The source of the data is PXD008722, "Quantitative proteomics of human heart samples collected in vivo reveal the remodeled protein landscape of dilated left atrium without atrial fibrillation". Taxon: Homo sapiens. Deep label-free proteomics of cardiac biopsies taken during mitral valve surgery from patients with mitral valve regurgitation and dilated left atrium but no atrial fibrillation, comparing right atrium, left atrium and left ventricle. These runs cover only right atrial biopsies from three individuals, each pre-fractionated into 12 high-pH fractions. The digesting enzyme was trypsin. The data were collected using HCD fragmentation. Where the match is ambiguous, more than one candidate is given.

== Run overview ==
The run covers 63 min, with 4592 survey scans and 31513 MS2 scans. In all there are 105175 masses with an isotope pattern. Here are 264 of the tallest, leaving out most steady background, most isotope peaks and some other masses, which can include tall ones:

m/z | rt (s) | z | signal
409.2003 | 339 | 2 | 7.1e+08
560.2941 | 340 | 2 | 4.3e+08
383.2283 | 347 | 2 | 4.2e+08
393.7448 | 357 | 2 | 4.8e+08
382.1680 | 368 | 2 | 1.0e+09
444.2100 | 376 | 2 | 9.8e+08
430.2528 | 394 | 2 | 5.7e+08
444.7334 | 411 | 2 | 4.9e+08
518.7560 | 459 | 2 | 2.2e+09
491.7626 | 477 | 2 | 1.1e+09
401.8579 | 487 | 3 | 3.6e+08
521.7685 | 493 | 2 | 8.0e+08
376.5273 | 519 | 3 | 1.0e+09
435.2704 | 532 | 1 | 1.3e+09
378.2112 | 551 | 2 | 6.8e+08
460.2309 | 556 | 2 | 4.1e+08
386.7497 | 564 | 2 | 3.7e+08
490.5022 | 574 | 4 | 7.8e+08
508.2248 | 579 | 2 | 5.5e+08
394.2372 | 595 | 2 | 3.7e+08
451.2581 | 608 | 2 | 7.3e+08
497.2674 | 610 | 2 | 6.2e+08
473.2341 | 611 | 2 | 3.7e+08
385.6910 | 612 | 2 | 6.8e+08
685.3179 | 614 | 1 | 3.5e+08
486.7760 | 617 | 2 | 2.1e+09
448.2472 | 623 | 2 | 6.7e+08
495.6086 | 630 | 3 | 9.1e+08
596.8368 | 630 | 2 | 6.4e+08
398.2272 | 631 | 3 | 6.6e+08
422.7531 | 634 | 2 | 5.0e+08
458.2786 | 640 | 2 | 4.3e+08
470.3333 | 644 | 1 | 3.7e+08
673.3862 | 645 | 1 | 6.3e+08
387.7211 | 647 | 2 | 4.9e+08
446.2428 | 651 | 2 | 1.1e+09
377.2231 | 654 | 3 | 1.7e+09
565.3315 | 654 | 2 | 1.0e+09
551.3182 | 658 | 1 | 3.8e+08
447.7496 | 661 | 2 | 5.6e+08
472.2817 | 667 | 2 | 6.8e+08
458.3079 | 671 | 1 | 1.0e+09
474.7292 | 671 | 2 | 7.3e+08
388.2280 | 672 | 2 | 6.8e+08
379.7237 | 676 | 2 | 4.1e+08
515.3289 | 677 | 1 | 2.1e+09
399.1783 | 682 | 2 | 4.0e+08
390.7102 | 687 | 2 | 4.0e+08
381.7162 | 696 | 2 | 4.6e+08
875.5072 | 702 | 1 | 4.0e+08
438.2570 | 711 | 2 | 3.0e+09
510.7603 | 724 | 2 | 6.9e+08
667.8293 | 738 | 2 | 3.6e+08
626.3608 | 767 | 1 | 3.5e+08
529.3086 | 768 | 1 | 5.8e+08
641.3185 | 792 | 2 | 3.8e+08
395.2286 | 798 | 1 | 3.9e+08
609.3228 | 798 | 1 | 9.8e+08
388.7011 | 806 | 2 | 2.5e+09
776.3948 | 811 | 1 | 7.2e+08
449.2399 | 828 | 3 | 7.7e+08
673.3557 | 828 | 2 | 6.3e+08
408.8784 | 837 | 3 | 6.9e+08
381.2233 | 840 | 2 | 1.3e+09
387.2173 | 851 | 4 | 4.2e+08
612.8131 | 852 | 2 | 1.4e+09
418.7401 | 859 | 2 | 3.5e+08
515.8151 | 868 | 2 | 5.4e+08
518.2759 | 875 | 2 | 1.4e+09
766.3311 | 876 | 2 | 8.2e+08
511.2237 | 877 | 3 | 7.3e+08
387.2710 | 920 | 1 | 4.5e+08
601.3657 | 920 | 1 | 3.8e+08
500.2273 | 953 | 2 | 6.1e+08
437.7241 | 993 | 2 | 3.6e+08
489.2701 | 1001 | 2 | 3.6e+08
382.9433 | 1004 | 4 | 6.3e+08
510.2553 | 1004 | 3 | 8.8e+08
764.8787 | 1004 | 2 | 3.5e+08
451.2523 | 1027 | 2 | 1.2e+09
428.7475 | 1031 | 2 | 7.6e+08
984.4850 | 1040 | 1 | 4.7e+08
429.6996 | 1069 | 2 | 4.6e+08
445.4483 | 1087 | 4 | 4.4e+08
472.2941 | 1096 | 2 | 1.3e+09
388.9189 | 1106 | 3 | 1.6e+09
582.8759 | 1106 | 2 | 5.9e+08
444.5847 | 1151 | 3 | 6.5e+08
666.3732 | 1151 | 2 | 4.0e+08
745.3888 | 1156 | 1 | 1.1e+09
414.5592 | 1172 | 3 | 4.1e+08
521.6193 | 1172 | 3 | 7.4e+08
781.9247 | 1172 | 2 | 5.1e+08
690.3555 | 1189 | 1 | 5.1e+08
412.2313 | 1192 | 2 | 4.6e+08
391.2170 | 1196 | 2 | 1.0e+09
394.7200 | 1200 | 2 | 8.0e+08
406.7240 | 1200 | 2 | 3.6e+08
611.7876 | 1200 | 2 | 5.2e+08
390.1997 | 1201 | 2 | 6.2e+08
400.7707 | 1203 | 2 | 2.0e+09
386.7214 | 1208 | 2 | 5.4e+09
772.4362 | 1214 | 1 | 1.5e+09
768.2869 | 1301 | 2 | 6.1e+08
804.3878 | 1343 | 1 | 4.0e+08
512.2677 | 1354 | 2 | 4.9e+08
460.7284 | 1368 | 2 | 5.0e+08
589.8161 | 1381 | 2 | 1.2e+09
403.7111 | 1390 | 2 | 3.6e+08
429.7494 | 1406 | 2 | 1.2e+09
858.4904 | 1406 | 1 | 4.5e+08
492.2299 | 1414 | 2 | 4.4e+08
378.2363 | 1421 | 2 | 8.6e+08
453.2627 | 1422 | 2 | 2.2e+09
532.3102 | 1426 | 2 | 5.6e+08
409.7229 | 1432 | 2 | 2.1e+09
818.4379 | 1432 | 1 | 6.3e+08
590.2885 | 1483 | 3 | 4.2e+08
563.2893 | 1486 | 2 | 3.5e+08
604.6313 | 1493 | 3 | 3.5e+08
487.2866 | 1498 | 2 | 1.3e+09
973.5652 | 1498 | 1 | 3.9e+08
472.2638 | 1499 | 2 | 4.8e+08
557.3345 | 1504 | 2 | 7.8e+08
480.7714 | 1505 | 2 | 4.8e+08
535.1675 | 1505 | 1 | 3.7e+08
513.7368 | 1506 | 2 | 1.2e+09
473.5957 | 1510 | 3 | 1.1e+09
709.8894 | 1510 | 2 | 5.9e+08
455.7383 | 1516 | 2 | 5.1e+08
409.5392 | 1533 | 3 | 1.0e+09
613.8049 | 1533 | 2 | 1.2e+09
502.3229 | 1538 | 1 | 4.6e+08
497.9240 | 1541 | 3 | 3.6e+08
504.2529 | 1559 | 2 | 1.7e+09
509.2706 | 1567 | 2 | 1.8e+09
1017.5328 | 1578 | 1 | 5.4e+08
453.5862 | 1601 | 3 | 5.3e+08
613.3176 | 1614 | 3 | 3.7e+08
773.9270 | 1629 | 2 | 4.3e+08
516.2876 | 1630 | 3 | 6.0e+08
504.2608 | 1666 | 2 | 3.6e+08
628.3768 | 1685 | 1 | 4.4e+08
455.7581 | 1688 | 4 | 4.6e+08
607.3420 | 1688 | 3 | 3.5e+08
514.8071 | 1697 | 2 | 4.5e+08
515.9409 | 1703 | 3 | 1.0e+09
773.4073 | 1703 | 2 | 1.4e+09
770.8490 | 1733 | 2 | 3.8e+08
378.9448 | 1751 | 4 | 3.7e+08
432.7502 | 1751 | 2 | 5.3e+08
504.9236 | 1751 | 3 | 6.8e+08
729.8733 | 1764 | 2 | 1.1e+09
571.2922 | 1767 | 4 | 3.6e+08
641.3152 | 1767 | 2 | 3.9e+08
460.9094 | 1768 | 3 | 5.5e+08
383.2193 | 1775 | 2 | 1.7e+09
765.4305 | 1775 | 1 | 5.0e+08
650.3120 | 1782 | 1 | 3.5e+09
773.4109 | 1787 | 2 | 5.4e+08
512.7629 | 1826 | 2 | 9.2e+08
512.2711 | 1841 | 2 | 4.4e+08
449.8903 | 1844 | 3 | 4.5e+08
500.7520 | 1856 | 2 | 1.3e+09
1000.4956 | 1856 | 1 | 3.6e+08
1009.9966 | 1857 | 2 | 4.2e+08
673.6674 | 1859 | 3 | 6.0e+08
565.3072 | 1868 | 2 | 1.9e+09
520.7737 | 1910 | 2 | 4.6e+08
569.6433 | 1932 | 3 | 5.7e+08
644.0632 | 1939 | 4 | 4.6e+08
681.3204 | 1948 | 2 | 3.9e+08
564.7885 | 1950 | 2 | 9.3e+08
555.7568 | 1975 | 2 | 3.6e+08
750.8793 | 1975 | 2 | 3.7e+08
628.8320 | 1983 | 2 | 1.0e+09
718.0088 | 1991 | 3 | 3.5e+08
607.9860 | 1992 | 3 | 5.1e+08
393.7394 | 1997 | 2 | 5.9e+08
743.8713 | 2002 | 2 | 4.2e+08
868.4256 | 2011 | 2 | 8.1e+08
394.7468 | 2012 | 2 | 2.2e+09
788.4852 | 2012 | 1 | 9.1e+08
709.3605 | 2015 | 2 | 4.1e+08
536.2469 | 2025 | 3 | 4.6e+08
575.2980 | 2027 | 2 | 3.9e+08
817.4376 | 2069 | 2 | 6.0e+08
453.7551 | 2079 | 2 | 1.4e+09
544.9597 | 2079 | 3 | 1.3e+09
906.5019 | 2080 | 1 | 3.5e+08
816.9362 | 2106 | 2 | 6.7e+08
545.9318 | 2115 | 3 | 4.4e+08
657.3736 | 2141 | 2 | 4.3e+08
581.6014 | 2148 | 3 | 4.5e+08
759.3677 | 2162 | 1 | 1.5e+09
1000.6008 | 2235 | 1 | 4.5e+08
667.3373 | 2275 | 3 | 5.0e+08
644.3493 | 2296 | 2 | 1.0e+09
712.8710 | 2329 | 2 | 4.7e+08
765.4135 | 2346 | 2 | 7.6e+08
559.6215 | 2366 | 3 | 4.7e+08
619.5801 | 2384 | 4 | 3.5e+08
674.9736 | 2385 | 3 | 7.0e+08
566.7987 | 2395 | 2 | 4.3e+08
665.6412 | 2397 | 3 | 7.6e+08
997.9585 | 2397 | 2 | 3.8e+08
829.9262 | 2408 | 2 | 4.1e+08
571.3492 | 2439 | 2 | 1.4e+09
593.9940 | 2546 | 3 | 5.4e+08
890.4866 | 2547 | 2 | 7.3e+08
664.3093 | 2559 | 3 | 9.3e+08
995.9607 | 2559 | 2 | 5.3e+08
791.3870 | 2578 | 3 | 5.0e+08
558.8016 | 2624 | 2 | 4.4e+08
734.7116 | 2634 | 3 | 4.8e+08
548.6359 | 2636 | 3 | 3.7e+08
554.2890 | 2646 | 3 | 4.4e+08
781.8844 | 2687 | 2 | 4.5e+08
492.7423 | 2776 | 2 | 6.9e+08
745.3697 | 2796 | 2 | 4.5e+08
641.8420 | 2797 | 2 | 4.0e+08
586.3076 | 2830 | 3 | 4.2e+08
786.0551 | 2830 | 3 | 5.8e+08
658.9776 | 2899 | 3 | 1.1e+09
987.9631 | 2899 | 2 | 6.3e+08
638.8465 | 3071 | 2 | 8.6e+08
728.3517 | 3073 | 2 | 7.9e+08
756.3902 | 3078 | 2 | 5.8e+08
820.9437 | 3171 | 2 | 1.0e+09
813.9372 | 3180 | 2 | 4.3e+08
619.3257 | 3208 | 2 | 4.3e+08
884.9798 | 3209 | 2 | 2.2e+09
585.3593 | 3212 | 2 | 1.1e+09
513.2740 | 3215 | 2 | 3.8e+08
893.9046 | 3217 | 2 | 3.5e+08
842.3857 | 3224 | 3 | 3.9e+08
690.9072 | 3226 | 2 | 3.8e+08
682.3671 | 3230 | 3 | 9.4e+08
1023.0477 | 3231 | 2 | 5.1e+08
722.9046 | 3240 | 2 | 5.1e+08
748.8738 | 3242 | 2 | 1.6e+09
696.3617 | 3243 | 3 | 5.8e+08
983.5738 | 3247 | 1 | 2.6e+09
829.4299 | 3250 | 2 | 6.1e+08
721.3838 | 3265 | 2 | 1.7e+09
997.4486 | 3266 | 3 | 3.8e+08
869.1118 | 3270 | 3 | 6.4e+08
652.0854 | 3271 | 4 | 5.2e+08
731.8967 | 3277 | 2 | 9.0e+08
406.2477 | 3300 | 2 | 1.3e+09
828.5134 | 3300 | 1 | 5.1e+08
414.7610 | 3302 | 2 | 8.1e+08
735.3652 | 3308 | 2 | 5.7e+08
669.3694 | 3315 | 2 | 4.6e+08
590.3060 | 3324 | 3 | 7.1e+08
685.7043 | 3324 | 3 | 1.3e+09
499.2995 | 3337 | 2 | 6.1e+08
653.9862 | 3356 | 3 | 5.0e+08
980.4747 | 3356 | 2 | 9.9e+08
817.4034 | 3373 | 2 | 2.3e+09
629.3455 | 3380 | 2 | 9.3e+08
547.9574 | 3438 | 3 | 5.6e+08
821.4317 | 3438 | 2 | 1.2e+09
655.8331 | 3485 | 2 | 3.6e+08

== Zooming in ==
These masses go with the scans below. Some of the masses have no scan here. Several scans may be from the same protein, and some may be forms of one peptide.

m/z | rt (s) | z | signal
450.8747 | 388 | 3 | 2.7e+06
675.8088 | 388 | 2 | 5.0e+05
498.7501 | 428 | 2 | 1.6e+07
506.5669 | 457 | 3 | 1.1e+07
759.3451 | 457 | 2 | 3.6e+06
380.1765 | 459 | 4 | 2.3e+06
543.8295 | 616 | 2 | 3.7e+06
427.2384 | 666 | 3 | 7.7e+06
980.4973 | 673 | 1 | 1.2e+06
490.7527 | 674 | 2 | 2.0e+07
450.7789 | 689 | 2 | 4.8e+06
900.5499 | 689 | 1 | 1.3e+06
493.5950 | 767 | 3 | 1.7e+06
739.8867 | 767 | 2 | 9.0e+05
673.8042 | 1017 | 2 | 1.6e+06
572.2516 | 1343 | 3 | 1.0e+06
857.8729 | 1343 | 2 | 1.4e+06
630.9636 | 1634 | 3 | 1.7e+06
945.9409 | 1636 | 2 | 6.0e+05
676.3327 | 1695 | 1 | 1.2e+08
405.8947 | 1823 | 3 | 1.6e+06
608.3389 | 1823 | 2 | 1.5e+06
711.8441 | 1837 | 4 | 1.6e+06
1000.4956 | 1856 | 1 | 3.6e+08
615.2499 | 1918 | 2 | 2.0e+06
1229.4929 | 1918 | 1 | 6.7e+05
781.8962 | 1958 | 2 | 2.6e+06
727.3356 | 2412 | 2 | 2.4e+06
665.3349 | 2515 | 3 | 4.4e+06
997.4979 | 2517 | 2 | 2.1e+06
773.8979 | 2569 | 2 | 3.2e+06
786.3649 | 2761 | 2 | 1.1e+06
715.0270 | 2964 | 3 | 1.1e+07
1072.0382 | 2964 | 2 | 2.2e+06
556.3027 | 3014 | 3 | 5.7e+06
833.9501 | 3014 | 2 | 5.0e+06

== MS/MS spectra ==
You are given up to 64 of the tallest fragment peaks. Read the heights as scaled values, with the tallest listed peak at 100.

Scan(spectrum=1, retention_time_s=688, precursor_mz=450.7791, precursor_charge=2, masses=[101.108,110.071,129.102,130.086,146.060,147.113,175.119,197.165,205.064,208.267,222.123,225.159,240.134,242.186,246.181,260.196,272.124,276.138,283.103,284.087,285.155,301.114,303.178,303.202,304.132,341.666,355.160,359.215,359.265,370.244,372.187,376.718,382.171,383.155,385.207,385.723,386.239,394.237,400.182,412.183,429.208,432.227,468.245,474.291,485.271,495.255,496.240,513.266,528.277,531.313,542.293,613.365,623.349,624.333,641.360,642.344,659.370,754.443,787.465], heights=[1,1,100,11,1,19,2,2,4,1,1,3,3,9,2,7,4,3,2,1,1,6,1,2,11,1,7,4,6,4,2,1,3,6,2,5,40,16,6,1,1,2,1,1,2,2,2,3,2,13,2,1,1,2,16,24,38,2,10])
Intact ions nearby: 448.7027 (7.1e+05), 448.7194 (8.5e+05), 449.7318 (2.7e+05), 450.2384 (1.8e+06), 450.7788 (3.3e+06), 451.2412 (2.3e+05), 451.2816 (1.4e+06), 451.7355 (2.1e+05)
Proposed peptides:
  LKQGDVLK	very high, 99%
Explained peaks:
imm K 101.108
y1-H2O 129.102
y1-NH3 130.086
y1 147.113
b2-NH3 225.159
b2 242.186
y2 260.196
internal GDV 272.124
internal QGD 301.114
y3 359.265
b3 370.244
internal GDVL 385.207
y7-NH3++ 385.723
y7++ 394.237
internal QGDV 400.182
internal KQGD 429.208
y4 474.291
y5 531.313
b5 542.293
a6 613.365
b6-H2O 623.349
b6-NH3 624.333
b6 641.360
y6-NH3 642.344
y6 659.370
b7 754.443
y7 787.465

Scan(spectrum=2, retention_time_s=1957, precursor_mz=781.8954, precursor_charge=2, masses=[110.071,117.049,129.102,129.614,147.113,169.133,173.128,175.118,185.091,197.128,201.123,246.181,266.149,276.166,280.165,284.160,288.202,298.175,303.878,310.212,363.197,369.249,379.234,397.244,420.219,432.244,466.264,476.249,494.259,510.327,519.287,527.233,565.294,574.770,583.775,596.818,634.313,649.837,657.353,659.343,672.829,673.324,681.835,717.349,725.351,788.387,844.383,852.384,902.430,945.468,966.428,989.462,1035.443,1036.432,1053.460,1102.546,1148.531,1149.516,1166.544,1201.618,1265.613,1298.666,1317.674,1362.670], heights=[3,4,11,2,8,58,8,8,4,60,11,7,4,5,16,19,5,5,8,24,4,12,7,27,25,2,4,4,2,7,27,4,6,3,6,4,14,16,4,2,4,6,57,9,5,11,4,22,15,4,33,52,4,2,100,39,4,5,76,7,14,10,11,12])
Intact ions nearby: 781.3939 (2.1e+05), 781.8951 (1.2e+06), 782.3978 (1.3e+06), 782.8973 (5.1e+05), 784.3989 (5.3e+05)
Proposed peptides:
  ISPVLSNAM(+15.99)DVGSTR	very high, 99%
Explained peaks:
internal PV-CO 169.133
a2 173.128
y1 175.118
internal SP 185.091
internal PV 197.128
b2 201.123
internal SPV-H2O 266.149
y2 276.166
b3-H2O 280.165
internal SPV 284.160
b3 298.175
internal PVL 310.212
y3 363.197
a4 369.249
b4-H2O 379.234
b4 397.244
y4 420.219
b5 510.327
y5 519.287
y10++ 527.233
y11-H2O++ 574.770
y11++ 583.775
y6 634.313
y13-CH4SO++ 649.837
y13-H2O++ 672.829
y13-NH3++ 673.324
y13++ 681.835
y7-CH4SO 717.349
y14++ 725.351
y8-CH4SO 788.387
y8 852.384
y9-CH4SO 902.430
y9 966.428
y10-CH4SO 989.462
y10-H2O 1035.443
y10-NH3 1036.432
y10 1053.460
y11-CH4SO 1102.546
y11-H2O 1148.531
y11-NH3 1149.516
y11 1166.544
y12-CH4SO 1201.618
y12 1265.613
y13-CH4SO 1298.666
y13 1362.670

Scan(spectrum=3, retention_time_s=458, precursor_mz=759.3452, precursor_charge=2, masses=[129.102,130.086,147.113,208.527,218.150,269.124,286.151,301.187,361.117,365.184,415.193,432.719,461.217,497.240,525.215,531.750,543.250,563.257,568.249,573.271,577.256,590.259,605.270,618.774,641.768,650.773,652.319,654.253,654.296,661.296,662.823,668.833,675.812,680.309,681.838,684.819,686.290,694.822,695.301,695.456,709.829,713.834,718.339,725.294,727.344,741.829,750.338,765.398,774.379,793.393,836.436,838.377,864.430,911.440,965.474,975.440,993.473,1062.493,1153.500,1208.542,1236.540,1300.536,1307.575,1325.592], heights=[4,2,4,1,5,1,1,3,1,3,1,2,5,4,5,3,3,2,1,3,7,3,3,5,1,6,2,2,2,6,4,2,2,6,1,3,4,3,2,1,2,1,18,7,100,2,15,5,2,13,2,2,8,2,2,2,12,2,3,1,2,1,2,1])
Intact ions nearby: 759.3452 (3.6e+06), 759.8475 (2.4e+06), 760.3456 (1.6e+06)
Proposed peptides:
  EREQHIAEC(+57.02)M(+15.99)AK	very high, 99%
Explained peaks:
y1-H2O 129.102
y1-NH3 130.086
y1 147.113
y2 218.150
b2-NH3 269.124
b2 286.151
y3-CH4SO 301.187
internal AEC(+57.02) 361.117
y3 365.184
b3 415.193
b7++ 432.719
y4-CH4SO 461.217
b8++ 497.240
y4 525.215
b4 543.250
b9-H2O++ 568.249
b9++ 577.256
y5-CH4SO 590.259
b10-H2O++ 641.768
b10++ 650.773
a5 652.319
y5 654.253
y6-CH4SO 661.296
y11-CH4SO++ 662.823
b5 680.309
b11++ 686.290
y11++ 694.822
y6 725.294
prec-CH4SO++ 727.344
prec-H2O++ 750.338
a6 765.398
y7-CH4SO 774.379
b6 793.393
a7 836.436
y7 838.377
b7 864.430
y8-CH4SO 911.440
a8 965.474
y8 975.440
b8 993.473
b9 1153.500
b10-CH4SO 1236.540
b10 1300.536
b11-CH4SO 1307.575

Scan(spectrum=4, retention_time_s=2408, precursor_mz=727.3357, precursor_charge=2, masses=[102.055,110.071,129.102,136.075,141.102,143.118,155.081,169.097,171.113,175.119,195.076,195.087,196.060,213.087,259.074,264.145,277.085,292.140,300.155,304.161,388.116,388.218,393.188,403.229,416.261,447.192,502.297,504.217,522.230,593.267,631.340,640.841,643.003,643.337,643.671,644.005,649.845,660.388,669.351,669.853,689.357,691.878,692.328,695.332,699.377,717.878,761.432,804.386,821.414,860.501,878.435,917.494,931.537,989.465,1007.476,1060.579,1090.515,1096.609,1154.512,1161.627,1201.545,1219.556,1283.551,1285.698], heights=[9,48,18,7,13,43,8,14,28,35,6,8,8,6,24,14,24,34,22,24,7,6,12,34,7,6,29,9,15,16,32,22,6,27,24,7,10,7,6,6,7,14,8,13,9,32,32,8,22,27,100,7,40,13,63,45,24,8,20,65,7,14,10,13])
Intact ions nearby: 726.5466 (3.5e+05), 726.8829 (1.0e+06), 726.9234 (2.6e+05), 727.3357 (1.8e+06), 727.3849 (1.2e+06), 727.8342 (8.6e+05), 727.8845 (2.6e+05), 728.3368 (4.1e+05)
Proposed peptides:
  GLEM(+15.99)EGW(+3.99)EVVER	high, 90%
Explained peaks:
imm E 102.055
a2 143.118
b2 171.113
y1 175.119
b3 300.155
y2 304.161
y3 403.229
b4 447.192
y4 502.297
y5 631.340
prec-CH4SO++ 695.332
y6-NH3 804.386
y6 821.414
y7 878.435
y8-H2O 989.465
y8 1007.476
y9-CH4SO 1090.515
y9 1154.512
y10-CH4SO 1219.556
y10 1283.551

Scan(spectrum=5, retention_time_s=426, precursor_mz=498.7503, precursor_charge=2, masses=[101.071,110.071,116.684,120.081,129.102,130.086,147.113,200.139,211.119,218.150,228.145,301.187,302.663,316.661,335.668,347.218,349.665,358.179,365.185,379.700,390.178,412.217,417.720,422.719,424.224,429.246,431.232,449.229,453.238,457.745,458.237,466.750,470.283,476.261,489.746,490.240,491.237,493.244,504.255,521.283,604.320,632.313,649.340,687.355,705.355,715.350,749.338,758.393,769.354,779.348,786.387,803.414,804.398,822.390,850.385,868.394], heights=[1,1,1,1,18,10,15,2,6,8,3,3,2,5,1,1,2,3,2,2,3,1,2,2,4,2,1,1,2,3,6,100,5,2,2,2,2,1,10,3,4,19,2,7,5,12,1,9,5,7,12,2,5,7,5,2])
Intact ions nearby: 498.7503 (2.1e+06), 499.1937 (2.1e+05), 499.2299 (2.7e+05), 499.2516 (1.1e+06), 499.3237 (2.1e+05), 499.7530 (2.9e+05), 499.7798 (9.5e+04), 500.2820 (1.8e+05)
Proposed peptides:
  ARFEQM(+15.99)AK	very high, 99%
Explained peaks:
imm Q 101.071
imm F 120.081
y1-H2O 129.102
y1-NH3 130.086
y1 147.113
y2-H2O 200.139
b2-NH3 211.119
y2 218.150
b2 228.145
y3-CH4SO 301.187
b5++ 316.661
a3 347.218
y3 365.185
b6++ 390.178
y4-CH4SO 429.246
prec-CH4SO++ 466.750
a4 476.261
prec-H2O++ 489.746
prec-NH3++ 490.240
y4 493.244
b4 504.255
a5 604.320
b5 632.313
y6-CH4SO 705.355
b6-CH4SO 715.350
y6 769.354
b6 779.348
b7-CH4SO 786.387
a7 822.390
b7 850.385

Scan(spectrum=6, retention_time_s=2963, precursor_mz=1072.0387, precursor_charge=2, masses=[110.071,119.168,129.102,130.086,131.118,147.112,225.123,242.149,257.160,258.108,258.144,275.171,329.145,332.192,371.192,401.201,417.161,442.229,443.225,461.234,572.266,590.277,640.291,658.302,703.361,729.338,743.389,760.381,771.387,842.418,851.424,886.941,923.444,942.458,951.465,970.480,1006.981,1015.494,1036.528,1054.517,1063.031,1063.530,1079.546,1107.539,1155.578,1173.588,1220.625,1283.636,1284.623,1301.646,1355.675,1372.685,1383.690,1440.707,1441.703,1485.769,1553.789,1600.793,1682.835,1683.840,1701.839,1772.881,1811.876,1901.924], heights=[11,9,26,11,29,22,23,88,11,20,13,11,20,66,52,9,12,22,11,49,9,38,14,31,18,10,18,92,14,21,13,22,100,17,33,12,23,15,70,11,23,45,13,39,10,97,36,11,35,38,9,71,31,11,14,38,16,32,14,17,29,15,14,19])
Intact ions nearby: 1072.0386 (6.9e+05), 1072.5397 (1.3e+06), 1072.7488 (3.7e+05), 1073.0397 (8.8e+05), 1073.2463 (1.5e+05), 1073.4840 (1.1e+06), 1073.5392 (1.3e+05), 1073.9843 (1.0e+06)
Proposed peptides:
  IQEATDLAQHLYGLEEGQK	very high, 99%
Explained peaks:
imm H 110.071
y1-H2O 129.102
y1-NH3 130.086
y1 147.112
b2-NH3 225.123
b2 242.149
y2-H2O 257.160
internal QE 258.108
y2-NH3 258.144
y2 275.171
internal QEA 329.145
y3 332.192
b3 371.192
internal ATDL 401.201
internal EATD 417.161
b4 442.229
y4-H2O 443.225
y4 461.234
y5-H2O 572.266
y5 590.277
b6-H2O 640.291
b6 658.302
y6 703.361
y13++ 743.389
y7 760.381
b7 771.387
b8 842.418
y15++ 851.424
y16++ 886.941
y8 923.444
y17-H2O++ 942.458
y17++ 951.465
b9 970.480
y18-NH3++ 1006.981
y18++ 1015.494
y9 1036.528
prec-H2O++ 1063.031
prec-NH3++ 1063.530
a10 1079.546
b10 1107.539
y10-H2O 1155.578
y10 1173.588
b11 1220.625
y11-H2O 1283.636
y11-NH3 1284.623
y11 1301.646
y12 1372.685
b12 1383.690
b13 1440.707
b13 isotope 1441.703
y13 1485.769
b14 1553.789
y14 1600.793
b15 1682.835
y15-H2O 1683.840
y15 1701.839
y16 1772.881
b16 1811.876
y17 1901.924

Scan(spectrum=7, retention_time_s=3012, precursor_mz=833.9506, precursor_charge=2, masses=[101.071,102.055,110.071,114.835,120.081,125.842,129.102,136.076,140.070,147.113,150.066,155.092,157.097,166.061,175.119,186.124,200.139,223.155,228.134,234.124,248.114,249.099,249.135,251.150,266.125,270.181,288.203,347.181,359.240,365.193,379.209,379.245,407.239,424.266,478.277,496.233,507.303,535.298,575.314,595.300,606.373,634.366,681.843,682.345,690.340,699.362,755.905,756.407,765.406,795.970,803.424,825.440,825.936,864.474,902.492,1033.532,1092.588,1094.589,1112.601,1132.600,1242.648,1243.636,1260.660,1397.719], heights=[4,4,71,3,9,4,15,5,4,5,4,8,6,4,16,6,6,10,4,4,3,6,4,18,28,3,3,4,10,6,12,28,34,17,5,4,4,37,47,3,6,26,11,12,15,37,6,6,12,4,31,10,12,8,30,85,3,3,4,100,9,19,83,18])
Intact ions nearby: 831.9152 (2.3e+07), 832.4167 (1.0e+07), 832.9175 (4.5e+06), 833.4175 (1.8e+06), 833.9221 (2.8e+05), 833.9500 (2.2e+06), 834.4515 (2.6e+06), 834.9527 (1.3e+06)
Proposed peptides:
  GVLHQVMVLDSEALR	very high, 99%
Explained peaks:
imm Q 101.071
imm E 102.055
imm H 110.071
a2 129.102
b2 157.097
y1 175.119
internal QV-CO 200.139
internal LH-CO 223.155
internal QV 228.134
internal LH 251.150
internal HQ 266.125
b3 270.181
y2 288.203
y3 359.240
internal HQV 365.193
internal LHQ 379.209
a4 379.245
b4 407.239
internal VLHQ 478.277
internal HQVM 496.233
a5 507.303
b5 535.298
y5 575.314
a6 606.373
b6 634.366
b13-NH3++ 681.843
b13-NH3++ isotope 682.345
y6 690.340
y12++ 699.362
y13++ 755.905
y13++ isotope 756.407
b7 765.406
y7 803.424
prec-NH3++ 825.440
prec-NH3++ isotope 825.936
b8 864.474
y8 902.492
y9 1033.532
b10 1092.588
y10 1132.600
y11-H2O 1242.648
y11-NH3 1243.636
y11 1260.660
y12 1397.719

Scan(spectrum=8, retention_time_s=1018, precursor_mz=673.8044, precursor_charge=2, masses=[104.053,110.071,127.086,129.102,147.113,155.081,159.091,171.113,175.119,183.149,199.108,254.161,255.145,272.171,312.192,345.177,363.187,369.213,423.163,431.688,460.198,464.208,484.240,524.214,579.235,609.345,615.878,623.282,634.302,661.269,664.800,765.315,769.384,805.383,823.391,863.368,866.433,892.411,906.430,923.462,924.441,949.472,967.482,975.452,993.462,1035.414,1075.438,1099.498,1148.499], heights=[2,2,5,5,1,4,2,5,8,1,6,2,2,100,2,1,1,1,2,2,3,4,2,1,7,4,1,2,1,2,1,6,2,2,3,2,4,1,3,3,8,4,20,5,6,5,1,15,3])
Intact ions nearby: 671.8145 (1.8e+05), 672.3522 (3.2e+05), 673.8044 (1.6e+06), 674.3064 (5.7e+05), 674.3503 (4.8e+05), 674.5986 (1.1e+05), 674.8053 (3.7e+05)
Proposed peptides:
  TPLGDTTHTC(+47.98)PR	high, 90%
Explained peaks:
imm H 110.071
a2 171.113
y1 175.119
b2 199.108
y2-H2O 254.161
y2-NH3 255.145
y2 272.171
b3 312.192
b4 369.213
y3 423.163
b5 484.240
y4 524.214
y11++ 623.282
y5 661.269
prec-H2O++ 664.800
b8-H2O 805.383
b8 823.391
y7 863.368
b9-H2O 906.430
b9 924.441
y9 1035.414
b10 1075.438
y10 1148.499

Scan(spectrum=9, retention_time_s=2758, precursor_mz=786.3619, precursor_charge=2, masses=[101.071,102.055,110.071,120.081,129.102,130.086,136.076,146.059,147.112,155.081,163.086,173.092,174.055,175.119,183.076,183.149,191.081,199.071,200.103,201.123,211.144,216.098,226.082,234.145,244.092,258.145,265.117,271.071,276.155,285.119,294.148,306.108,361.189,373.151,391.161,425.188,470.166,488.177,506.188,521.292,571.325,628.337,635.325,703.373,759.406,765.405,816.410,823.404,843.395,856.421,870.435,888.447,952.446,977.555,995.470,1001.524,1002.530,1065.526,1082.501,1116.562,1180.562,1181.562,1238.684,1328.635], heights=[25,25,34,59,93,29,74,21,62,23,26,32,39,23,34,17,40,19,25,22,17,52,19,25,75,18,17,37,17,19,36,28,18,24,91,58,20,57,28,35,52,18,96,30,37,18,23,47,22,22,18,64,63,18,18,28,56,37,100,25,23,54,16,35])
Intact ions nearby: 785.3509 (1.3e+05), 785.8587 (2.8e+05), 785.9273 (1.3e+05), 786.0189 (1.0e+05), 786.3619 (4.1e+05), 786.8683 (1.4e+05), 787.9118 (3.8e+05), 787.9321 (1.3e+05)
Proposed peptides:
  NEFVSDEMVSLSSK	high, 90%
Explained peaks:
imm E 102.055
imm F 120.081
y1-H2O 129.102
y1-NH3 130.086
y1 147.112
a2 216.098
b2-H2O 226.082
y2 234.145
b2 244.092
b3-H2O 373.151
b3 391.161
y5 521.292
y9 995.470
y10 1082.501
y11 1181.562
y12 1328.635

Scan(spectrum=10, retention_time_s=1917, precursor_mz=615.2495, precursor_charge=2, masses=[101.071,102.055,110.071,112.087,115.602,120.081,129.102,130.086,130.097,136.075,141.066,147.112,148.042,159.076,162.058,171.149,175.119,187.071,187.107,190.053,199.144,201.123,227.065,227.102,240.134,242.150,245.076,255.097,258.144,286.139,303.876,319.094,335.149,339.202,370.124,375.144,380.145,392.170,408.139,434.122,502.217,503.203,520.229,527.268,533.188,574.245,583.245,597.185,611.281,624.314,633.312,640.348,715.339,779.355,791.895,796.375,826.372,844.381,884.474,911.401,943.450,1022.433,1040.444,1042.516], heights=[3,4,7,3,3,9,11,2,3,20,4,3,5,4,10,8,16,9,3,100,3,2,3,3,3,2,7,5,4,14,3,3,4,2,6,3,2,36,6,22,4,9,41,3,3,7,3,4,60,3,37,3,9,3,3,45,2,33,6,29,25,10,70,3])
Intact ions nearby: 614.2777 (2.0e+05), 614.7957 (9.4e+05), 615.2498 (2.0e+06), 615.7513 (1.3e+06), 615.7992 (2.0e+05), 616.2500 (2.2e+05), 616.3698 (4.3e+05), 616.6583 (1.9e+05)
Proposed peptides:
  (+42.01)-M(+15.99)EDYLQGC(+57.02)R	very high, 99%
Explained peaks:
imm Q 101.071
imm E 102.055
imm R-NH3 112.087
imm Y 136.075
a1 162.058
y1 175.119
b1 190.053
internal ED-H2O 227.065
internal LQ 242.150
internal ED 245.076
b2-CH4SO 255.097
b2 319.094
y2 335.149
b3-CH4SO 370.124
y3-NH3 375.144
y3 392.170
internal EDY 408.139
b3 434.122
y4-H2O 502.217
y4-NH3 503.203
y4 520.229
b4-CH4SO 533.188
b4 597.185
y5 633.312
y6-NH3 779.355
y6 796.375
y7 911.401
y8-H2O 1022.433
y8 1040.444

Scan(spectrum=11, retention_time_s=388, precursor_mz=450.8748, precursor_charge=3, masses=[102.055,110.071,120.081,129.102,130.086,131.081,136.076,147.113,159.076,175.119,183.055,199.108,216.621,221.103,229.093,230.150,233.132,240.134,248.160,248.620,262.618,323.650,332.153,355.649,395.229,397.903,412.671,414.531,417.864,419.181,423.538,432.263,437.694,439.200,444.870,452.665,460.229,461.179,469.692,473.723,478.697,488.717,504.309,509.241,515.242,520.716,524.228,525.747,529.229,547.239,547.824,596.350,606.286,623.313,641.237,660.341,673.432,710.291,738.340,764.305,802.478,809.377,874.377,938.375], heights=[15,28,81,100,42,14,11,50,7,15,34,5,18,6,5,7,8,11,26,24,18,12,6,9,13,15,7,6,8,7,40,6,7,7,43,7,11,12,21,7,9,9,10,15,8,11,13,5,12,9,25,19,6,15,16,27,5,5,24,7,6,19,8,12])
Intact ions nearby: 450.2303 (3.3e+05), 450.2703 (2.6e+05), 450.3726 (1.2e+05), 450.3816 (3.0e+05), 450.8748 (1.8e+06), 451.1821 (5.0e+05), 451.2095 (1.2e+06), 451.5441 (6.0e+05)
Proposed peptides:
  EKM(+15.99)HADNNFTK	very high, 99%
Explained peaks:
a1 102.055
imm H 110.071
imm F 120.081
y1-H2O 129.102
y1-NH3 130.086
y1 147.113
internal NN 229.093
a2 230.150
b2-H2O 240.134
y2 248.160
b4-H2O++ 262.618
b6-H2O++ 355.649
y3 395.229
b7-H2O++ 412.671
prec-H2O+++ 444.870
b8-H2O++ 469.692
y8++ 473.723
b8++ 478.697
y9-CH4SO++ 515.242
b4-H2O 524.228
y9++ 547.239
y5-NH3 606.286
y5 623.313
b6-H2O 710.291
y6 738.340
y7 809.377
b8-H2O 938.375

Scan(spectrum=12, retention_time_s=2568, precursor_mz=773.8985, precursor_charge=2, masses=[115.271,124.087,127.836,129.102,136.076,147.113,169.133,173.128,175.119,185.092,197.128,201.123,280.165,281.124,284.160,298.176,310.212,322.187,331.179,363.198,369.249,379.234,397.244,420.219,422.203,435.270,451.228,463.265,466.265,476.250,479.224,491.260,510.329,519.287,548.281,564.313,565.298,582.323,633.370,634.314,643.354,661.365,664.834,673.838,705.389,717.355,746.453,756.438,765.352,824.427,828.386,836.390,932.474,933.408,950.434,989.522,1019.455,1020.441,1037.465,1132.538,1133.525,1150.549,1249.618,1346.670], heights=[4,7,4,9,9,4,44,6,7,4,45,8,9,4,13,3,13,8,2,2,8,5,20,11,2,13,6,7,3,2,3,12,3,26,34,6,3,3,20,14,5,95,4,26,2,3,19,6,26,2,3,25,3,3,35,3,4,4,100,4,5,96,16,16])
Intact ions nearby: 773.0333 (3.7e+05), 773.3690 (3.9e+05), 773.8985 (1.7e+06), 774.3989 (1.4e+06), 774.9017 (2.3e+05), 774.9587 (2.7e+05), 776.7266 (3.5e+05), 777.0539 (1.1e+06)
Compared with scan 2, the neutral mass is about 15.99 Da lighter. Recurring here: that scan's b3, b4, b5, y1, y3, y4, y5 and y6. Moved by the same mass: scan 2's y8 to 836.390, y9 to 950.434, y10 to 1037.465, y11 to 1150.549, y12 to 1249.618.
Proposed peptides:
  ISPVLSNAMDVGSTR	very high, 99%
Explained peaks:
internal PV-CO 169.133
a2 173.128
y1 175.119
internal SP 185.092
internal PV 197.128
b2 201.123
b3-H2O 280.165
internal SPV 284.160
b3 298.176
internal PVL 310.212
y3 363.198
a4 369.249
b4-H2O 379.234
b4 397.244
y4 420.219
b5 510.329
y5 519.287
internal PVLSNA 582.323
y6 634.314
y13-H2O++ 664.834
y13++ 673.838
y14++ 717.355
y7 765.352
y8 836.390
y9-NH3 933.408
y9 950.434
y10-H2O 1019.455
y10-NH3 1020.441
y10 1037.465
y11-H2O 1132.538
y11-NH3 1133.525
y11 1150.549
y12 1249.618
y13 1346.670

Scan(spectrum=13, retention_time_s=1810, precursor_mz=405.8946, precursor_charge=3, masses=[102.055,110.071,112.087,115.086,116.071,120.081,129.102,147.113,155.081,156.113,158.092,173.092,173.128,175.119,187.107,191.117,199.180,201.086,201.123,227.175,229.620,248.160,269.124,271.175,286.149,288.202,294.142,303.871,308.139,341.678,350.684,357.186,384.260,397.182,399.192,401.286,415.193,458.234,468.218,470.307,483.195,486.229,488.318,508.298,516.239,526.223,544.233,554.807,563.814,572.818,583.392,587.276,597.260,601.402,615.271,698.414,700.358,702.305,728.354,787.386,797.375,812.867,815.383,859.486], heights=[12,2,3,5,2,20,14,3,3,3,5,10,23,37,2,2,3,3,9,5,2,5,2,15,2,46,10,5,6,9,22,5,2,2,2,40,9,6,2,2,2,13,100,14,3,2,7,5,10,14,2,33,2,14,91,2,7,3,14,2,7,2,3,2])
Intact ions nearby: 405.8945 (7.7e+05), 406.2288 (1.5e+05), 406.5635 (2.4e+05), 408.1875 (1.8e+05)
Proposed peptides:
  AEREELSLLR	very high, 99%
Explained peaks:
imm E 102.055
imm R-NH3 112.087
y1-NH3 158.092
a2 173.092
internal LS-CO 173.128
y1 175.119
internal LL-CO 199.180
b2 201.086
internal LS 201.123
internal LL 227.175
y2-NH3 271.175
internal ER 286.149
y2 288.202
b5++ 308.139
b3 357.186
y3-NH3 384.260
internal ERE-H2O 397.182
b7-H2O++ 399.192
y3 401.286
internal ERE 415.193
a4 458.234
b4-H2O 468.218
y4-H2O 470.307
b4 486.229
y4 488.318
y8++ 508.298
internal EREE 544.233
y9-H2O++ 563.814
y9++ 572.818
y5-H2O 583.392
a5 587.276
b5-H2O 597.260
y5 601.402
b5 615.271
a6 700.358
b6 728.354
b7-H2O 797.375
b7 815.383
y7 859.486

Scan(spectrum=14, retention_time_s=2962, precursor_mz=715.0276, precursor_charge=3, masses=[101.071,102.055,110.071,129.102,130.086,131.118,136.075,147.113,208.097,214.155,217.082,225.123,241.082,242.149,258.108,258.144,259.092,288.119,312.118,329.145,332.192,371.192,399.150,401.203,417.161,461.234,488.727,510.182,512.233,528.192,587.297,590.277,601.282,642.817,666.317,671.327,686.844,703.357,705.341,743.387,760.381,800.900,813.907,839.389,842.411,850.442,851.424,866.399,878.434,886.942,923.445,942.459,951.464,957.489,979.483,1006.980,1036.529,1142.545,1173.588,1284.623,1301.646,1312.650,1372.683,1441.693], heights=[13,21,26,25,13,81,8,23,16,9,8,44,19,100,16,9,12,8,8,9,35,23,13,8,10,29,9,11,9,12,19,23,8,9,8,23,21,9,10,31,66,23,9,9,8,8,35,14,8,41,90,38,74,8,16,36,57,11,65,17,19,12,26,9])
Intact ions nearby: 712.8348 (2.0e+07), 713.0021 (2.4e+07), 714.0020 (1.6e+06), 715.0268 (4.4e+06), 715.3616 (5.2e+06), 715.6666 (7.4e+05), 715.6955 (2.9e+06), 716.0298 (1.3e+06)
The same neutral mass as scan 6, in a different charge state and at about the same time. The peaks in common include that scan's y9, y10, y11, y12, y13++, y15++, y16++ and y17++.
Proposed peptides:
  IQEATDLAQHLYGLEEGQK	very high, 99%
Explained peaks:
imm Q 101.071
imm E 102.055
imm H 110.071
y1-H2O 129.102
y1-NH3 130.086
imm Y 136.075
y1 147.113
a2 214.155
internal TD 217.082
b2-NH3 225.123
internal EE-H2O 241.082
b2 242.149
internal QE 258.108
y2-NH3 258.144
internal EE 259.092
internal ATD 288.119
internal QEA 329.145
y3 332.192
b3 371.192
internal ATDL 401.203
internal EATD 417.161
y4 461.234
y10++ 587.297
y5 590.277
y11-NH3++ 642.817
y12++ 686.844
y6 703.357
y13++ 743.387
y7 760.381
y14++ 800.900
y15++ 851.424
y16-NH3++ 878.434
y16++ 886.942
y8 923.445
y17-H2O++ 942.459
y17++ 951.464
y18-NH3++ 1006.980
y9 1036.529
y10 1173.588
y11-NH3 1284.623
y11 1301.646
y12 1372.683

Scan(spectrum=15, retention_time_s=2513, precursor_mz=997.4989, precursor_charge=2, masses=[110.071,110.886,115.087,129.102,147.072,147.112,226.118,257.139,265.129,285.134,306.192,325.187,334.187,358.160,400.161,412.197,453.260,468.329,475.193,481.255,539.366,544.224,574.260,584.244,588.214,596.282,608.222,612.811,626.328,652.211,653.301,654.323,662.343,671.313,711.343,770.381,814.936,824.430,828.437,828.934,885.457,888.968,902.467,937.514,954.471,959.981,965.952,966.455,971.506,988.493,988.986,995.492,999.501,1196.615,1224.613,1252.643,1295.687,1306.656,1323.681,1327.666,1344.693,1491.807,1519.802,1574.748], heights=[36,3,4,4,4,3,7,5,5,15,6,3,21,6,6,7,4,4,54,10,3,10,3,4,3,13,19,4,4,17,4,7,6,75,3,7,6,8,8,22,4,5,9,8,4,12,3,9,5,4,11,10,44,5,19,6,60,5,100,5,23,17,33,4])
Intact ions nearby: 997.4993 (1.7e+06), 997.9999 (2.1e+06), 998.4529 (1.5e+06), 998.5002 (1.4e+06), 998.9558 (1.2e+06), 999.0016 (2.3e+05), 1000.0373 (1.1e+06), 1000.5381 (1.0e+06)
Proposed peptides:
  RVVIAC(+57.02)EGNPQVPVHFDG	very high, 99%
Explained peaks:
imm H 110.071
internal PQ 226.118
internal HF-CO 257.139
internal HF 285.134
internal PQV 325.187
internal PVH 334.187
internal HFD 400.161
b4 468.329
y4 475.193
internal PVHF 481.255
b5 539.366
y5 574.260
internal PVHFD 596.282
b11++ 612.811
y6-H2O 653.301
b12++ 662.343
y6 671.313
y7 770.381
b7 828.437
b15++ 828.934
b8 885.457
b16++ 902.467
b17++ 959.981
a9 971.506
prec-H2O++ 988.493
prec-NH3++ 988.986
y9 995.492
b9 999.501
a11 1196.615
b11 1224.613
a12 1295.687
b12-NH3 1306.656
b12 1323.681
a14 1491.807
b14 1519.802

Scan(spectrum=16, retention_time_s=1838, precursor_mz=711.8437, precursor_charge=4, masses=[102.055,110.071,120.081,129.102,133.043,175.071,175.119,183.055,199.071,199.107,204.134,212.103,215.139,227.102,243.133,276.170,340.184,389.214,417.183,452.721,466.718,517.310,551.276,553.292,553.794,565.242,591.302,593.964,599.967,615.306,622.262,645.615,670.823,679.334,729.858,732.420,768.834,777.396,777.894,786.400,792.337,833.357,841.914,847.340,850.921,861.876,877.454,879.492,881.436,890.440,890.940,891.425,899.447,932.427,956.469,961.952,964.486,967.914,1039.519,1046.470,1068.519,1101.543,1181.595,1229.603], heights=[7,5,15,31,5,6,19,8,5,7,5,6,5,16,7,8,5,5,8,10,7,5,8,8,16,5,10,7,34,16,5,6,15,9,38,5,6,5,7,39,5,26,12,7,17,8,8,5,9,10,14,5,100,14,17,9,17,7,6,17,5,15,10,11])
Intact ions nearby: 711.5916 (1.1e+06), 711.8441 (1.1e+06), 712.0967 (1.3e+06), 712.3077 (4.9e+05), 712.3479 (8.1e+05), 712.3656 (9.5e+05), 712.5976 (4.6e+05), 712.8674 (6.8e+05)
Proposed peptides:
  FKC(+57.02)EGPNVNPELTQGAHSSC(+57.02)LKVDR with an M+1 precursor	very high, 99%
Explained peaks:
imm E 102.055
imm H 110.071
imm F 120.081
imm C(cam) 133.043
internal SS 175.071
y1 175.119
internal PE-CO 199.107
internal PN 212.103
internal LT 215.139
internal PE 227.102
internal EL 243.133
b2 276.170
internal PEL 340.184
y3 389.214
b7++ 417.183
b8++ 466.718
y4 517.310
y9++ 551.276
b4 565.242
y16+++ 599.967
y11++ 615.306
b5 622.262
y12-NH3++ 670.823
y12++ 679.334
y13++ 729.858
y14-H2O++ 777.396
y14-NH3++ 777.894
y14++ 786.400
b7 833.357
y15-H2O++ 841.914
y15++ 850.921
y7 877.454
y16-H2O++ 890.440
y16-NH3++ 890.940
y16++ 899.447
b8 932.427
y17++ 956.469
y8 964.486
b9 1046.470
y9 1101.543
y11 1229.603

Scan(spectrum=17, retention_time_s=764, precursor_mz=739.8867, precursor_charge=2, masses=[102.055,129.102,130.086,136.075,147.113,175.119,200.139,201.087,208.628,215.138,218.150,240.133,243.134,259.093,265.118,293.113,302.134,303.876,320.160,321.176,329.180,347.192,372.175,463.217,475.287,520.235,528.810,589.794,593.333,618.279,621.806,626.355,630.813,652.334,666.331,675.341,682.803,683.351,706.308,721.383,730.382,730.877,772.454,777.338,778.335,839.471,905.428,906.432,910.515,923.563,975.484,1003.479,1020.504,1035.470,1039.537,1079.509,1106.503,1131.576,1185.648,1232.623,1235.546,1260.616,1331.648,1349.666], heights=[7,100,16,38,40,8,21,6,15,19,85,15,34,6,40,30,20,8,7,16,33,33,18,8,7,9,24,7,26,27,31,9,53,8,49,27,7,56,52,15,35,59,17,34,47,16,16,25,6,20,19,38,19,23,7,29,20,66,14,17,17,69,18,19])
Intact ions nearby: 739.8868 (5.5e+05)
Proposed peptides:
  YEEQRPSLKEAK with an M+1 precursor	very high, 99%
Explained peaks:
imm E 102.055
y1-H2O 129.102
y1-NH3 130.086
imm Y 136.075
y1 147.113
y2-H2O 200.139
internal EA 201.087
y2 218.150
internal EE 259.093
a2 265.118
b2 293.113
y3-H2O 329.180
y3 347.192
y4 475.287
y9++ 528.810
y10++ 593.333
b10-H2O++ 621.806
b10++ 630.813
b11++ 666.331
b5 706.308
prec-H2O++ 730.382
prec-NH3++ 730.877
y7 772.454
a8 975.484
b8 1003.479
b9 1131.576
y10 1185.648
a10 1232.623
b10 1260.616
b11 1331.648

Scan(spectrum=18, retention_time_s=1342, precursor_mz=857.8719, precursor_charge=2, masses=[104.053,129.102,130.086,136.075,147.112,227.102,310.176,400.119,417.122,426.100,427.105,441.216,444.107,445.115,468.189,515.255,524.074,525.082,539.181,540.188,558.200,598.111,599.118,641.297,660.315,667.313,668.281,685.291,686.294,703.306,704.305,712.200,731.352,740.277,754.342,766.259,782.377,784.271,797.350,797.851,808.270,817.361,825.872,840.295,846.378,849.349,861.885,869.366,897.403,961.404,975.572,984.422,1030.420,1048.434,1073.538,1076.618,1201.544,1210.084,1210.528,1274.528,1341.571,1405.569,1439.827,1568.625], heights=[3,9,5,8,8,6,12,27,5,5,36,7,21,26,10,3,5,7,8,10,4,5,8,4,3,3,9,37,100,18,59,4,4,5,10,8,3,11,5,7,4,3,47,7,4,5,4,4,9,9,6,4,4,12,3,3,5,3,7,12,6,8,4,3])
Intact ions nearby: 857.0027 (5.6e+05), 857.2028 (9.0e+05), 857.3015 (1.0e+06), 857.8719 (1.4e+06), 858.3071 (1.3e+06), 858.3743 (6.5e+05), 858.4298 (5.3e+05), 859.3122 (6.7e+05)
Proposed peptides:
  RNM(+15.99)VVDDDSPEMYK	very high, 99%
Explained peaks:
imm M 104.053
y1-H2O 129.102
y1-NH3 130.086
imm Y 136.075
y1 147.112
y2 310.176
y3 441.216
y5 667.313
b6 731.352
y6 754.342
b7-CH4SO 782.377
prec-CH4SO++ 825.872
b7 846.378
y7 869.366
b8-CH4SO 897.403
b8 961.404
b9-H2O 1030.420
b9 1048.434
b11-CH4SO 1210.528
b11 1274.528
b12-CH4SO 1341.571
b12 1405.569
b13 1568.625

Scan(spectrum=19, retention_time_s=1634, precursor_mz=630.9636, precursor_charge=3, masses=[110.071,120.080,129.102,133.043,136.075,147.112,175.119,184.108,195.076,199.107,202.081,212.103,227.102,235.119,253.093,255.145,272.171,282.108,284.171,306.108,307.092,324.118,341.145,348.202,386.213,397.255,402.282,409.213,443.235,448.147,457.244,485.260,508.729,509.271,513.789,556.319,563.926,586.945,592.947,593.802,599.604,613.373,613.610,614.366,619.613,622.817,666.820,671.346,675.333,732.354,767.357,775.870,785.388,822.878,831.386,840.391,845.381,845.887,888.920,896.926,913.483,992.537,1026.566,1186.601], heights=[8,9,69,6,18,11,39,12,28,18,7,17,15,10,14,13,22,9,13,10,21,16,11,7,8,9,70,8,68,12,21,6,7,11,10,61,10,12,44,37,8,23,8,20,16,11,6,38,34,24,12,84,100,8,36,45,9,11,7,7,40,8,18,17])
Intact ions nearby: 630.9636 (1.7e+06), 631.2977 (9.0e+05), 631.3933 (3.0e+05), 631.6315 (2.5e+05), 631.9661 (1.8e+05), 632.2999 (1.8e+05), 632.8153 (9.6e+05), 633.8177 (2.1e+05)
Proposed peptides:
  NPESNYC(+57.02)LKNDLGNPR	very high, 99%
Explained peaks:
imm C(cam) 133.043
imm Y 136.075
y1 175.119
a2 184.108
b2-NH3 195.076
internal PE-CO 199.107
internal SN 202.081
b2 212.103
internal PE 227.102
y2-NH3 255.145
y2 272.171
b3-NH3 324.118
b3 341.145
y3 386.213
y4 443.235
y8++ 457.244
y9++ 513.789
y5 556.319
y15+++ 592.947
y10++ 593.802
y11-NH3++ 666.820
y6 671.346
y11++ 675.333
y12++ 732.354
y13-NH3++ 767.357
y13++ 775.870
y7 785.388
y14-H2O++ 831.386
y14++ 840.391
y15++ 888.920
y8 913.483
y9 1026.566
y10 1186.601

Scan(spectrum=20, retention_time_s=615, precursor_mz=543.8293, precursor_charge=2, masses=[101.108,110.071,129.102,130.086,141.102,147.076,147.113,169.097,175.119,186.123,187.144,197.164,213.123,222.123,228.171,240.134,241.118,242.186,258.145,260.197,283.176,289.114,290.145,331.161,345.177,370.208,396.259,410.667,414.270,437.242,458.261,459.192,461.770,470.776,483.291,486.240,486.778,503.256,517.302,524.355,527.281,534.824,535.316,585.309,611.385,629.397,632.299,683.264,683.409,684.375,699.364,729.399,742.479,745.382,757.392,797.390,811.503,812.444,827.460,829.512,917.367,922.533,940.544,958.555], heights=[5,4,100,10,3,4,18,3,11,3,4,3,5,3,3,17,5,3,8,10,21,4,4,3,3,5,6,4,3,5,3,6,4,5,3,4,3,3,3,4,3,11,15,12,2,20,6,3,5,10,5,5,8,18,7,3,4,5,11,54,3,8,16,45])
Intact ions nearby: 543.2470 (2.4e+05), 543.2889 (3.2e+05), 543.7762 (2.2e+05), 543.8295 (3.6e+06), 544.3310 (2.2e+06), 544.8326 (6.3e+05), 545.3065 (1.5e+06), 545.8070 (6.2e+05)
Proposed peptides:
  KESLSPGKLK	very high, 99%
Explained peaks:
a1 101.108
y1-H2O 129.102
y1-NH3 130.086
y1 147.113
internal GK 186.123
b2-H2O 240.134
b2-NH3 241.118
y2-H2O 242.186
b2 258.145
y2 260.197
internal PGK 283.176
b3 345.177
internal SPGK 370.208
internal PGKL 396.259
b4 458.261
b9-H2O++ 461.770
b9++ 470.776
b5-H2O 527.281
prec-H2O++ 534.824
prec-NH3++ 535.316
y6-H2O 611.385
y6 629.397
b7 699.364
y7 742.479
y8-H2O 811.503
b8 827.460
y8 829.512
b9-H2O 922.533
b9 940.544
y9 958.555

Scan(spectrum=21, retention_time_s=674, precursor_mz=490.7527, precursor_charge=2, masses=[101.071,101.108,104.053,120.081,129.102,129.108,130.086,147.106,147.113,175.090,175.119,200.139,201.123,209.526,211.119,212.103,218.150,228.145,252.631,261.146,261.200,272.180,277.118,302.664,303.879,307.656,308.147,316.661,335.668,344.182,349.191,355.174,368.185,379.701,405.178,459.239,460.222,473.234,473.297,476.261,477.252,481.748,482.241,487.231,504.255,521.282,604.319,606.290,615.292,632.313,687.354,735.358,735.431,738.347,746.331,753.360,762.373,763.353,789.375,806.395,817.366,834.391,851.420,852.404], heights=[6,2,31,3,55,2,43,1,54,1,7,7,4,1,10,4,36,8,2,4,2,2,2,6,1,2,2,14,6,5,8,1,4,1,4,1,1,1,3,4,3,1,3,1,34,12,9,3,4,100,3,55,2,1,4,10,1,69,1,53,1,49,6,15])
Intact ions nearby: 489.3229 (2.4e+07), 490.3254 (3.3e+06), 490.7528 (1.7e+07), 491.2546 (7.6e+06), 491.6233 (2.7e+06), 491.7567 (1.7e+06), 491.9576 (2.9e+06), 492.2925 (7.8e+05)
Compared with scan 5, the neutral mass is about 16.00 Da lighter. The peaks in common include that scan's b2, b4, b5, b5++, y1 and y2. Moved by the same mass: that scan's b6 to 763.353, b7 to 834.391, y3 to 349.191, y4 to 477.252, y6 to 753.360.
Proposed peptides:
  ARFEQMAK	very high, 99%
Explained peaks:
imm Q 101.071
imm K 101.108
imm M 104.053
imm F 120.081
y1-H2O 129.102
y1-NH3 130.086
y1 147.113
y2-H2O 200.139
y2-NH3 201.123
b2-NH3 211.119
y2 218.150
b2 228.145
b4++ 252.631
internal FE 277.118
b5-H2O++ 307.656
b5-NH3++ 308.147
b5++ 316.661
y3 349.191
internal FEQ 405.178
y4-H2O 459.239
y4-NH3 460.222
a4 476.261
y4 477.252
prec-H2O++ 481.748
prec-NH3++ 482.241
b4-NH3 487.231
b4 504.255
a5 604.319
y5 606.290
b5-NH3 615.292
b5 632.313
a6 735.358
b6-NH3 746.331
y6 753.360
b6 763.353
a7 806.395
b7-NH3 817.366
b7 834.391

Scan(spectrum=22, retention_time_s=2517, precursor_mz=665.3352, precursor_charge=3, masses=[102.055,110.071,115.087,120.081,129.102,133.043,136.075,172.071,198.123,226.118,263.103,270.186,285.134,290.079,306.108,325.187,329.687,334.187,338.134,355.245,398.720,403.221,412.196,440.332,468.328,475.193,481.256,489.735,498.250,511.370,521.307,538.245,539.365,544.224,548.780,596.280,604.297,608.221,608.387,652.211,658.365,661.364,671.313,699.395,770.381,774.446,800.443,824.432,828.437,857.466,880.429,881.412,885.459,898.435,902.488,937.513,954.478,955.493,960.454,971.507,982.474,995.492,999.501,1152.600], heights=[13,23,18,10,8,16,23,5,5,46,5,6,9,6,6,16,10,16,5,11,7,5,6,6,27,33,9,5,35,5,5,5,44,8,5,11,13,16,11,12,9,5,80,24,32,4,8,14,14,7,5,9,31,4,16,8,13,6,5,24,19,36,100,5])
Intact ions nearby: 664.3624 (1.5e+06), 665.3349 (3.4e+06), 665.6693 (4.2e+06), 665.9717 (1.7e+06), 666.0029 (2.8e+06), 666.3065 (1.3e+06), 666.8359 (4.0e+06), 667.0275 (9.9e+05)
Same neutral mass as scan 15, at another charge and at about the same time. The peaks in common include scan 15's b5, b7, b8, b9, y4, y6, y7 and y9.
Proposed peptides:
  RVVIAC(+57.02)EGNPQVPVHFDG	very high, 99%
Explained peaks:
imm E 102.055
imm H 110.071
b2-NH3++ 120.081
imm C(cam) 133.043
internal GN 172.071
internal PQ-CO 198.123
internal PQ 226.118
internal FD 263.103
b5++ 270.186
internal HF 285.134
internal C(+57.02)E 290.079
internal PQV 325.187
internal PVH 334.187
y3 338.134
b3 355.245
a4 440.332
b4 468.328
y4 475.193
internal PVHF 481.256
y9-NH3++ 489.735
y9++ 498.250
a5 511.370
internal PQVPV 521.307
b5 539.365
b10++ 548.780
internal PVHFD 596.280
b11-NH3++ 604.297
internal PQVPVH 658.365
y6 671.313
b6 699.395
y7 770.381
a7 800.443
b7 828.437
a8 857.466
y8-H2O 880.429
y8-NH3 881.412
b8 885.459
y8 898.435
a9 971.507
b9-NH3 982.474
y9 995.492
b9 999.501

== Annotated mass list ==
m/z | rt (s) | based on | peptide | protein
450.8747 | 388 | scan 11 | EKM(+15.99)HADNNFTK | CCDC141
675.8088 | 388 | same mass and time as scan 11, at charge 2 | EKM(+15.99)HADNNFTK | CCDC141
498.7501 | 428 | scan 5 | ARFEQM(+15.99)AK | NEXN
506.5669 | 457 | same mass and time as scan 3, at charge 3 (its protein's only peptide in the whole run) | EREQHIAEC(+57.02)M(+15.99)AK | GADD45GIP1 (rests on one peptide)
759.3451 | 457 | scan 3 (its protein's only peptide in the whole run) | EREQHIAEC(+57.02)M(+15.99)AK | GADD45GIP1 (rests on one peptide)
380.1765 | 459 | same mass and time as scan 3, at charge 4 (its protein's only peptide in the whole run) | EREQHIAEC(+57.02)M(+15.99)AK | GADD45GIP1 (rests on one peptide)
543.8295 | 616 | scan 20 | KESLSPGKLK | NEXN
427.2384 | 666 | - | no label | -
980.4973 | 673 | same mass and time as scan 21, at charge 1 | ARFEQMAK | NEXN
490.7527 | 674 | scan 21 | ARFEQMAK | NEXN
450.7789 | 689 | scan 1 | LKQGDVLK | CCDC141
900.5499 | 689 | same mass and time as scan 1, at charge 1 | LKQGDVLK | CCDC141
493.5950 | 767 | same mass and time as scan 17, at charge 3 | YEEQRPSLKEAK with an M+1 precursor | NEXN
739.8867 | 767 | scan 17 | YEEQRPSLKEAK with an M+1 precursor | NEXN
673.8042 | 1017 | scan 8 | TPLGDTTHTC(+47.98)PR | IGHG3
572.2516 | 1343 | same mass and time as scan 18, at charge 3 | RNM(+15.99)VVDDDSPEMYK | NEXN
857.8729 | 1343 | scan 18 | RNM(+15.99)VVDDDSPEMYK | NEXN
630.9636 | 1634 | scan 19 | NPESNYC(+57.02)LKNDLGNPR | ADH1B (or a close relative)
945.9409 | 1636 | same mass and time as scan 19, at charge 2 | NPESNYC(+57.02)LKNDLGNPR | ADH1B (or a close relative)
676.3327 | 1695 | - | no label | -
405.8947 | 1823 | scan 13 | AEREELSLLR | CCDC141
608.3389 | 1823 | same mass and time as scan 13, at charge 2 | AEREELSLLR | CCDC141
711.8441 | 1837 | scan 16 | FKC(+57.02)EGPNVNPELTQGAHSSC(+57.02)LKVDR with an M+1 precursor | CCDC141
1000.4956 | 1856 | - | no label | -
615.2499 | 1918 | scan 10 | (+42.01)-M(+15.99)EDYLQGC(+57.02)R | PRUNE1
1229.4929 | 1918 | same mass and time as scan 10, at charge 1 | (+42.01)-M(+15.99)EDYLQGC(+57.02)R | PRUNE1
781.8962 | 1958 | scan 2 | ISPVLSNAM(+15.99)DVGSTR | CCDC141
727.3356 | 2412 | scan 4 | GLEM(+15.99)EGW(+3.99)EVVER | DNAJC11
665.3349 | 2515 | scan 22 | RVVIAC(+57.02)EGNPQVPVHFDG | RNASE4
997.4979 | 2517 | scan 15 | RVVIAC(+57.02)EGNPQVPVHFDG | RNASE4
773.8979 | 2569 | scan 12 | ISPVLSNAMDVGSTR | CCDC141
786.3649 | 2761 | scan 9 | NEFVSDEMVSLSSK | CCDC141
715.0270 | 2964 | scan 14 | IQEATDLAQHLYGLEEGQK | CCDC141
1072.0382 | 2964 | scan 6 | IQEATDLAQHLYGLEEGQK | CCDC141
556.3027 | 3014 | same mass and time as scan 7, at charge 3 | GVLHQVMVLDSEALR | DNAJC11
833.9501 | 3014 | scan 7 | GVLHQVMVLDSEALR | DNAJC11

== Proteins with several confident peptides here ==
- Scans 1, 2, 6, 9, 11, 12, 13, 14 and 16: 7 peptides of Coiled-coil domain-containing protein 141 (CCDC141, Q6ZP82). These scans cover residues 198-222, 477-491, 526-539, 658-667, 1070-1088, 1118-1125 and 1347-1357 of its 1530 residues.
- Scans 4 and 7: 2 peptides of DnaJ homolog subfamily C member 11 (DNAJC11, Q9NVH1). These scans cover residues 85-96 and 533-547 of its 559 residues.
- Scans 5, 17, 18, 20 and 21: 4 peptides of Nexilin (NEXN, Q0ZGT2). These scans cover residues 212-223, 239-248, 349-362 and 515-522 of its 675 residues.